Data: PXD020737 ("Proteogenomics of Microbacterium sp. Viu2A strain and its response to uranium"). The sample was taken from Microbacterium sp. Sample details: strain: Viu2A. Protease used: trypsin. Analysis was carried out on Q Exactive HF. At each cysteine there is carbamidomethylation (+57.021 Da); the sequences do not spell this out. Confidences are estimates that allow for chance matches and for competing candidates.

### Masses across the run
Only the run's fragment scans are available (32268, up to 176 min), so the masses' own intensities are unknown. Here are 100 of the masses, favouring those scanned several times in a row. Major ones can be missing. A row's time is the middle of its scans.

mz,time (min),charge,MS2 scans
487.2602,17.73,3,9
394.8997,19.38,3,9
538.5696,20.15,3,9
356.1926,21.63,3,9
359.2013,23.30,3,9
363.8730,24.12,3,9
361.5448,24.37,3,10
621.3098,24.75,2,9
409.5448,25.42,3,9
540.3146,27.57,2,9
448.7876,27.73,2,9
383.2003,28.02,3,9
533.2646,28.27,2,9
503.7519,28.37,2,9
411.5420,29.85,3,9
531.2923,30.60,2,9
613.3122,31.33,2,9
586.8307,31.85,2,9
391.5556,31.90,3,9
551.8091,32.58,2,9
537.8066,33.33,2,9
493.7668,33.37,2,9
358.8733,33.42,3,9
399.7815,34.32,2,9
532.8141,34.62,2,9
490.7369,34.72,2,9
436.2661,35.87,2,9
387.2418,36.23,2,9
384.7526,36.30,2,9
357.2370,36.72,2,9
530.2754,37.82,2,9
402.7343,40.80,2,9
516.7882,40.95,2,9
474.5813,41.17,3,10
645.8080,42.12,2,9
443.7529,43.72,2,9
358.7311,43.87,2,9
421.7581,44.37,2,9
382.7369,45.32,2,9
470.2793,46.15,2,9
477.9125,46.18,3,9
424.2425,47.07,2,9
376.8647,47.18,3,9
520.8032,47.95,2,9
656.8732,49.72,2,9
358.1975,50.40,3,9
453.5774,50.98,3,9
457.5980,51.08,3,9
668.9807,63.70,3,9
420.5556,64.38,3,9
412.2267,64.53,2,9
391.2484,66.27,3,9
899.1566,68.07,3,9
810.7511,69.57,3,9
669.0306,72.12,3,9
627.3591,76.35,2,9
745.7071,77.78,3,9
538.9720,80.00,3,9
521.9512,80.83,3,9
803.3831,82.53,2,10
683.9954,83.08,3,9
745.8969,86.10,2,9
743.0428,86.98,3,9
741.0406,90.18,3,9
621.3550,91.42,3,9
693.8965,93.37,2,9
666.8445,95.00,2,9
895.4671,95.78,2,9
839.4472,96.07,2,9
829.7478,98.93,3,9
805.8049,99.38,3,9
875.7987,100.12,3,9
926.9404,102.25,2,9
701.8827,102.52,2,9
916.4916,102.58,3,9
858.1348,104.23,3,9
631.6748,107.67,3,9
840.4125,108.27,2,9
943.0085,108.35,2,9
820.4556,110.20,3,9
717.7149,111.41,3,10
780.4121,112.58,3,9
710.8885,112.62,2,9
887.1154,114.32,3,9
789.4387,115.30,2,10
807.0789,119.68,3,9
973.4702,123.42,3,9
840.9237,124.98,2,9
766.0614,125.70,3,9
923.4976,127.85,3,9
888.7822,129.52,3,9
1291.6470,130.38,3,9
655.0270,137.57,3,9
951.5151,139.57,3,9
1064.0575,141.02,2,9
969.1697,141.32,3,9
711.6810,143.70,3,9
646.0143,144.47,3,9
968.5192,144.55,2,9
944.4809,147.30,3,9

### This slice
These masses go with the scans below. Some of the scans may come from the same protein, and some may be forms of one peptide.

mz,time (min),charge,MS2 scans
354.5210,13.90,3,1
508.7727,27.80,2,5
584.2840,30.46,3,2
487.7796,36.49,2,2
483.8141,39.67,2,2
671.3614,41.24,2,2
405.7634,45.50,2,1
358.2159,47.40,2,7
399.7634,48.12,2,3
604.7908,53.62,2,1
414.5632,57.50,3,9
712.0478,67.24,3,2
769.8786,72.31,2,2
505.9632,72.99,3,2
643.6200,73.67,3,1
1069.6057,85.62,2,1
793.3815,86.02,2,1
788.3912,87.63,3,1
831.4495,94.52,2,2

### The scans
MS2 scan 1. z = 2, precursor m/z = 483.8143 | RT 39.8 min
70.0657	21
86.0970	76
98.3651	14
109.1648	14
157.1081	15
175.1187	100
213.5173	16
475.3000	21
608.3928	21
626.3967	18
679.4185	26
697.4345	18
Fragment assignments: 175.1187: y1, 86.0970: immonium L/I, 679.4185: b7, 475.3000: prec-NH3++, 70.0657: immonium P, 608.3928: b6, 697.4345: y7, 626.3967: y6, 157.1081: y1-H2O
Peptide: RLAPVAALR (99%)
Source protein: Hydantoinase (MLI01_21210, A0A4Y4B6H7, Microbacterium maritypicum)

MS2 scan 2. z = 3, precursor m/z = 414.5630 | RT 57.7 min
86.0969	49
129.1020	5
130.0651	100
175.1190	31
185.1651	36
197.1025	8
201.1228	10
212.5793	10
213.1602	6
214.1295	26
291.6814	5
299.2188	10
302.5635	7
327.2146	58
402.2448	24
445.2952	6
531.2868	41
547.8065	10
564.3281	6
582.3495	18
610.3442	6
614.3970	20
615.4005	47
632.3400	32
Fragment assignments: 327.2146: b3, 86.0969: immonium L/I, 531.2868: y4, 632.3400: y5, 175.1190: y1, 214.1295: b2, 402.2448: y3, 582.3495: a5, 299.2188: a3, 197.1025: b2-NH3, 610.3442: b5
Peptide: GRIPWTENLR (99%)
Source protein: Cytochrome bc1 complex cytochrome b subunit (F6W70_10200, A0AAD3X5L8, Microbacterium maritypicum)

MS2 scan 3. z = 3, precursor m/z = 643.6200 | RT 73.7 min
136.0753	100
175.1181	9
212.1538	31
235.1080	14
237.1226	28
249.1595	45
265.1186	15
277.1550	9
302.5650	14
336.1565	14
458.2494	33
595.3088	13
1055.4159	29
Fragment assignments: 136.0753: immonium Y, 249.1595: a2, 458.2494: y3, 1055.4159: y8, 237.1226: int YT-CO, 265.1186: int YT, 235.1080: int YA, 336.1565: int TYA, 595.3088: y4, 175.1181: y1, 277.1550: b2
Peptide: IYTYAYVDDDDHPWR (90%)
Source protein: Peptide deformylase (def, A0AAD3X5E5, Microbacterium maritypicum)

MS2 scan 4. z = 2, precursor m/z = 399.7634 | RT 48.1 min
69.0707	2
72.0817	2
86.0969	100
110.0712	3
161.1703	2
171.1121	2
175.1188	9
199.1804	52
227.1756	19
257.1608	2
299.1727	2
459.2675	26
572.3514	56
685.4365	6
Fragment assignments: 86.0969: immonium L/I, 572.3514: y5, 199.1804: a2, 459.2675: y4, 227.1756: b2, 175.1188: y1, 685.4365: y6, 257.1608: y2-NH3, 299.1727: int LGQ, 72.0817: immonium V, 171.1121: int LG
Peptide: ILLGQVR (99%)
Source protein: ATP-binding cassette domain-containing protein (PWF71_15430, A0AAJ6AMQ3, Microbacterium maritypicum)

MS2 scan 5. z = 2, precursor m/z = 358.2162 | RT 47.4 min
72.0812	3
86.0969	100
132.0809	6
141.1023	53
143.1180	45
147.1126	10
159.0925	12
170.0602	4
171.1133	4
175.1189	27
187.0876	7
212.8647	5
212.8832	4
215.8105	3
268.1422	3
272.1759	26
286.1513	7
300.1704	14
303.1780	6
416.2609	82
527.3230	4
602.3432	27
Fragment assignments: no ion series assigned
Peptide: no reliable match

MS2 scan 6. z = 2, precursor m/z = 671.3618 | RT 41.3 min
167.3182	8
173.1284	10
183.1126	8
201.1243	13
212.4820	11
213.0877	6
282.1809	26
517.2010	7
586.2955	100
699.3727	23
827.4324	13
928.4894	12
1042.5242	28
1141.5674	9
Fragment assignments: 586.2955: y5, 1042.5242: y9, 282.1809: b3-H2O, 699.3727: y6, 827.4324: y7, 201.1243: b2, 928.4894: y8, 173.1284: a2, 183.1126: b2-H2O
Peptide: VTVNTQIPEQGR (99%)
Source protein: Hemagglutinin (PWF71_10790, A0AAJ5SJY6, Microbacterium maritypicum)

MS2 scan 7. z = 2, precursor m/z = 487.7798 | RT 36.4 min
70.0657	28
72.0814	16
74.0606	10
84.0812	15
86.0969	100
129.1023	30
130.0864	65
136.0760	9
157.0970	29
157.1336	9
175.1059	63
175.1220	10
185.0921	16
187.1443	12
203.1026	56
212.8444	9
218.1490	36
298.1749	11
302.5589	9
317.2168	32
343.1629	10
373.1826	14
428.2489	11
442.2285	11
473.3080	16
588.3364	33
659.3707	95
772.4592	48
Fragment assignments: 86.0969: immonium L/I, 659.3707: y7, 130.0864: y1-NH3, 175.1059: a2, 203.1026: b2, 772.4592: y8, 218.1490: y2, 588.3364: y6, 317.2168: y3, 129.1023: y1-H2O, 157.0970: int GV, 473.3080: y5, 72.0814: immonium V, 185.0921: b2-H2O, 84.0812: immonium K-NH3, 428.2489: y9-H2O++, 298.1749: b3-H2O, 343.1629: int ADGV, 74.0606: a1
Peptide: TTIADGVVAK (99%)
Source protein: Asp23/Gls24 family envelope stress response protein (F6W70_00595, A0AAD3ZZ12, Microbacterium maritypicum)

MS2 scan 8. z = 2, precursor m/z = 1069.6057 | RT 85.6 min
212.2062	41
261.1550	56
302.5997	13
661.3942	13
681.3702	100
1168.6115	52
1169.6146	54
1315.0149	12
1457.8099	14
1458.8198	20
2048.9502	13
Fragment assignments: 681.3702: b6, 261.1550: y2, 1169.6146: b11 isotope, 1168.6115: b11, 1458.8198: y14 isotope, 1457.8099: y14, 661.3942: y6
Peptide: RPVVNDPVYGAPIVTSLVNK (60%)
Source protein: 30S ribosomal protein S7 (rpsG, A0ACD4B4C4, Microbacterium maritypicum), if the peptide is right

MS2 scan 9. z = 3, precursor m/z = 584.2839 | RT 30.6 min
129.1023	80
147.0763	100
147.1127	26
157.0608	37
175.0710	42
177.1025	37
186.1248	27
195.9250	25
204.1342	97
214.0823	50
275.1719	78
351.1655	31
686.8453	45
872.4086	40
Fragment assignments: 147.0763: a2, 204.1342: y2, 129.1023: y1-H2O, 275.1719: y3, 214.0823: b3-H2O, 686.8453: y14++, 175.0710: b2, 872.4086: y9, 157.0608: b2-H2O, 186.1248: y2-H2O, 147.1127: y1
Peptide: SSGFSASRVPADENAAGK (90%)
Source protein: Asp23/Gls24 family envelope stress response protein (F6W70_00595, A0AAD3ZZ12, Microbacterium maritypicum)

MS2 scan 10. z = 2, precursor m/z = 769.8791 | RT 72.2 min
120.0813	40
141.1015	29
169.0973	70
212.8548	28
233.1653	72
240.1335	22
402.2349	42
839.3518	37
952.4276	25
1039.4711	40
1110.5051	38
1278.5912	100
Fragment assignments: 1278.5912: y12, 233.1653: a2, 169.0973: int PA, 120.0813: immonium F, 1039.4711: y9, 1110.5051: y10, 839.3518: y7, 141.1015: int PA-CO, 952.4276: y8, 240.1335: int PAA
Peptide: FIPAASLEEEGYGR (90%)
Source protein: Peptide methionine sulfoxide reductase MsrB (msrB, A0AAJ5VB34, Microbacterium maritypicum)

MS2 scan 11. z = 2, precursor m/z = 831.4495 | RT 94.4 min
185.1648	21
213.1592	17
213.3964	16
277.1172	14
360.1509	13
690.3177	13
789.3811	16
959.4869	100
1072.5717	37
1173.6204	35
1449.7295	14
Fragment assignments: 959.4869: y9, 1072.5717: y10, 1173.6204: y11, 185.1648: a2, 213.1592: b2, 789.3811: y7, 1449.7295: y13, 277.1172: int FE, 690.3177: y6
Peptide: VIFETLGLVNQTGDR (90%)
Source protein: ABC transporter substrate-binding protein (NMQ05_01785, A0ACD4B7I7, Microbacterium maritypicum)

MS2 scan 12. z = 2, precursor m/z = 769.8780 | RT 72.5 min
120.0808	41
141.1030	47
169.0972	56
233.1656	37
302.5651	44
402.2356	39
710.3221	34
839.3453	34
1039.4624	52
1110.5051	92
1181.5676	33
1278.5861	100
The same precursor as scan 10 and at about the same time. Recurring here: that scan's y7, y9, y10 and y12.
Fragment assignments: 1278.5861: y12, 1110.5051: y10, 169.0972: int PA, 1039.4624: y9, 141.1030: int PA-CO, 120.0808: immonium F, 233.1656: a2, 839.3453: y7
Peptide: FIPAASLEEEGYGR (90%)
Source protein: Peptide methionine sulfoxide reductase MsrB (msrB, A0AAJ5VB34, Microbacterium maritypicum)

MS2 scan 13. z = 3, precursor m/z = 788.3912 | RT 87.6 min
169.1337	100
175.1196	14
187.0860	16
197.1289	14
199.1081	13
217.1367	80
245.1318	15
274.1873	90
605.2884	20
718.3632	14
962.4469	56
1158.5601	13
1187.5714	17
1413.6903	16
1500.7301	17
Fragment assignments: 169.1337: int PV-CO, 274.1873: y2, 217.1367: a2, 962.4469: y8, 605.2884: y5, 1187.5714: b12-H2O, 1500.7301: y14, 1413.6903: y13, 245.1318: b2, 718.3632: y6, 197.1289: int PV, 175.1196: y1, 1158.5601: y10
Peptide: IMGDPVLHSPASPVDEITDDVR (90%)
Source protein: Peptide deformylase (def, A0AAD3X5E5, Microbacterium maritypicum)

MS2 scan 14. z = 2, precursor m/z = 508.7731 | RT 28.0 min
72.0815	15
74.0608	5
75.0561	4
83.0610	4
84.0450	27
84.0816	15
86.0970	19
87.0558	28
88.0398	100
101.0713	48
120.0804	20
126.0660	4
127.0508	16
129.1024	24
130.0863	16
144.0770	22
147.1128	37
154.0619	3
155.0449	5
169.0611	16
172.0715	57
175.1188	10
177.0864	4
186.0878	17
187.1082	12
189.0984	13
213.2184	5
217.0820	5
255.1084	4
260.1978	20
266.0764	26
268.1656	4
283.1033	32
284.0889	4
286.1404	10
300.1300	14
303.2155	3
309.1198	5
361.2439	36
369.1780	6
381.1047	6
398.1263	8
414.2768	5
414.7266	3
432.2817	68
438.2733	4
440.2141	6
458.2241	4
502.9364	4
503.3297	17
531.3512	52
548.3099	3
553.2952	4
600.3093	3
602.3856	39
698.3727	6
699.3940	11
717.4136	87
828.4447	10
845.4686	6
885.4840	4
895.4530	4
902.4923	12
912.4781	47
Fragment assignments: 88.0398: immonium D, 717.4136: y7, 432.2817: y4, 172.0715: b2, 531.3512: y5, 101.0713: immonium Q, 602.3856: y6, 147.1128: y1, 361.2439: y3, 283.1033: b3-NH3, 87.0558: a1, 84.0450: immonium Q-NH3, 129.1024: y1-H2O, 144.0770: a2, 260.1978: y2, 86.0970: immonium L/I, 186.0878: int GQ, 130.0863: y1-NH3, 72.0815: immonium V, 84.0816: immonium K-NH3, 300.1300: b3, 902.4923: y9, 828.4447: y8-NH3, 286.1404: int DAV, 398.1263: b4-NH3, 845.4686: y8, 74.0608: immonium T, 155.0449: b2-NH3, 414.7266: y8-NH3++, 154.0619: b2-H2O
Peptide: NGQDAVATLK (99%)
Source protein: 30S ribosomal protein S7 (rpsG, A0ACD4B4C4, Microbacterium maritypicum)

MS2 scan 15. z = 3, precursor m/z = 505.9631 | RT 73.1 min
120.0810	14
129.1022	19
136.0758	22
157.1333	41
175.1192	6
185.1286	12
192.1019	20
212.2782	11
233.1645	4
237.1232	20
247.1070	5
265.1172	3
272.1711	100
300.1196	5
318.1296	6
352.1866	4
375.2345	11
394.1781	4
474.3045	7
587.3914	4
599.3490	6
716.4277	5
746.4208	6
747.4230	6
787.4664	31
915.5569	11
Fragment assignments: 157.1333: a2, 787.4664: y7, 185.1286: b2, 375.2345: y3, 915.5569: y8, 474.3045: y4, 175.1192: y1, 318.1296: int TTD, 716.4277: y6, 300.1196: int TTD-H2O, 587.3914: y5
Peptide: ALTTDVKAELVSIR (99%)
Source protein: Probable cell division protein WhiA (whiA, A0A4Y4B8D2, Microbacterium maritypicum)

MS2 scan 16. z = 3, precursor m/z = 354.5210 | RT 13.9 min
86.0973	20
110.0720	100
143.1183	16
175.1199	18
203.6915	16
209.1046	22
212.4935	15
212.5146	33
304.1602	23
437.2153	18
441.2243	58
Fragment assignments: 110.0720: immonium H, 441.2243: y3, 304.1602: y2, 209.1046: b2, 86.0973: immonium L/I, 175.1199: y1, 437.2153: b4
Peptide: HAVEALHER (99%)
Source protein: Heavy metal translocating P-type ATPase (PWF71_01420, A0AAJ6APF7, Microbacterium maritypicum)

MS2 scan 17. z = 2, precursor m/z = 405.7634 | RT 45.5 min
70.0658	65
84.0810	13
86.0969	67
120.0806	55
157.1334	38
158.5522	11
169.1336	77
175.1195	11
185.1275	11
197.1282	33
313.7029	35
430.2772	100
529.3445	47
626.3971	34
Fragment assignments: 430.2772: y4, 169.1336: int PV-CO, 86.0969: immonium L/I, 70.0658: immonium P, 529.3445: y5, 157.1334: a2, 313.7029: y6++, 626.3971: y6, 197.1282: int PV, 185.1275: b2, 175.1195: y1
Peptide: LAPVAALR (99%)
Source protein: Hydantoinase (MLI01_21210, A0A4Y4B6H7, Microbacterium maritypicum)

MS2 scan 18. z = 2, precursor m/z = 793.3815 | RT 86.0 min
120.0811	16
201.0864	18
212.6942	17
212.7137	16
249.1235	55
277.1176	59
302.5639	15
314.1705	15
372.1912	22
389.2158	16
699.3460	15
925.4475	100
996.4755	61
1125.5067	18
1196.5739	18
Fragment assignments: 925.4475: y8, 996.4755: y9, 277.1176: b2, 249.1235: a2, 372.1912: b3-H2O, 1125.5067: y10, 201.0864: int AE, 1196.5739: y11, 120.0811: immonium F, 389.2158: y4, 699.3460: y6, 314.1705: int LAE
Peptide: EFLAEAPEYFGGQK (99%)
Source protein: Sugar ABC transporter substrate-binding protein (NMQ05_12440, A0ACD4B2W7, Microbacterium maritypicum)

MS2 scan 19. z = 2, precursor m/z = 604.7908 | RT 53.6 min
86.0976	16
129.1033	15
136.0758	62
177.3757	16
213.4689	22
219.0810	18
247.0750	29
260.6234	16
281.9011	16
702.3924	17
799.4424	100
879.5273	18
Fragment assignments: 799.4424: y8, 136.0758: immonium Y, 247.0750: b2, 219.0810: a2, 702.3924: y7, 86.0976: immonium L/I
Peptide: MDYPSNLAAAR (90%)
Source protein: Heat-inducible transcription repressor HrcA (hrcA, A0AAJ5VDX5, Microbacterium maritypicum)

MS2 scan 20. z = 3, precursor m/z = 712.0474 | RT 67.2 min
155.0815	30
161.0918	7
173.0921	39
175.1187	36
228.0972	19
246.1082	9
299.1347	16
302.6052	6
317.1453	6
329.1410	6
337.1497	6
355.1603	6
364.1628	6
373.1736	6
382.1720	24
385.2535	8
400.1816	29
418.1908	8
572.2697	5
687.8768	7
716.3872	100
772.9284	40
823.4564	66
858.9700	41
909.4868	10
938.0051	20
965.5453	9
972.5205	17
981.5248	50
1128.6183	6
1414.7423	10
Fragment assignments: 716.3872: y13++, 823.4564: y15++, 981.5248: y19++, 858.9700: y16++, 772.9284: y14++, 173.0921: b2, 175.1187: y1, 155.0815: b2-H2O, 400.1816: b5-H2O, 938.0051: y18++, 228.0972: int TSG-H2O, 972.5205: y19-H2O++, 299.1347: b4-H2O, 909.4868: y17++, 1414.7423: y13-NH3, 965.5453: y8-NH3, 246.1082: int TSG, 418.1908: b5, 385.2535: y3, 687.8768: y12++, 1128.6183: y9-NH3, 317.1453: b4, 572.2697: b7-H2O
Peptide: ATSGTATIGGATYAELRQPLR (99%)
Source protein: ATP-binding cassette domain-containing protein (PWF71_15430, A0AAJ6AMQ3, Microbacterium maritypicum)

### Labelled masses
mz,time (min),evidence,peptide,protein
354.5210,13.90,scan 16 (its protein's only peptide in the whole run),HAVEALHER,Heavy metal translocating P-type ATPase (A0AAJ6APF7) (rests on one peptide)
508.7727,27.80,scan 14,NGQDAVATLK,rpsG
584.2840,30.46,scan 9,SSGFSASRVPADENAAGK,Asp23/Gls24 family envelope stress response protein (A0AAD3ZZ12)
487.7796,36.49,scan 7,TTIADGVVAK,Asp23/Gls24 family envelope stress response protein (A0AAD3ZZ12)
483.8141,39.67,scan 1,RLAPVAALR,Hydantoinase (A0A4Y4B6H7)
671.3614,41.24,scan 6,VTVNTQIPEQGR,Hemagglutinin (A0AAJ5SJY6)
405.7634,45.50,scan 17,LAPVAALR,Hydantoinase (A0A4Y4B6H7)
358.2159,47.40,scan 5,no label,-
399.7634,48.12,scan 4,ILLGQVR,ATP-binding cassette domain-containing protein (A0AAJ6AMQ3)
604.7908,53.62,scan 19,MDYPSNLAAAR,hrcA
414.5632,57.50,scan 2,GRIPWTENLR,Cytochrome bc1 complex cytochrome b subunit (A0AAD3X5L8)
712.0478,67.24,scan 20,ATSGTATIGGATYAELRQPLR,ATP-binding cassette domain-containing protein (A0AAJ6AMQ3)
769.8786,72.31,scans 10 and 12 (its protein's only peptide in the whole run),FIPAASLEEEGYGR,msrB (rests on one peptide)
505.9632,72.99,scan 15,ALTTDVKAELVSIR,whiA
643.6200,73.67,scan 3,IYTYAYVDDDDHPWR,def
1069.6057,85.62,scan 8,RPVVNDPVYGAPIVTSLVNK (uncertain),"rpsG, if the peptide is right"
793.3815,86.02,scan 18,EFLAEAPEYFGGQK,Sugar ABC transporter substrate-binding protein (A0ACD4B2W7)
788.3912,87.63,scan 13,IMGDPVLHSPASPVDEITDDVR,def
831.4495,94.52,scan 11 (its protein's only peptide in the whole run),VIFETLGLVNQTGDR,ABC transporter substrate-binding protein (A0ACD4B7I7) (rests on one peptide)

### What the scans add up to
- Scans 1 and 17: 2 peptides of Hydantoinase (MLI01_21210, A0A4Y4B6H7, Microbacterium maritypicum). These scans cover residues 59-67 of its 499 residues.
- Scans 3 and 13: 2 peptides of Peptide deformylase (def, A0AAD3X5E5, Microbacterium maritypicum). These scans cover residues 8-29 and 58-72 of its 188 residues.
- Scans 4 and 20: 2 peptides of ATP-binding cassette domain-containing protein (PWF71_15430, A0AAJ6AMQ3, Microbacterium maritypicum). These scans cover residues 51-78 of its 666 residues.
- Scans 7 and 9: 2 peptides of Asp23/Gls24 family envelope stress response protein (F6W70_00595, A0AAD3ZZ12, Microbacterium maritypicum). These scans cover residues 34-61 of its 171 residues.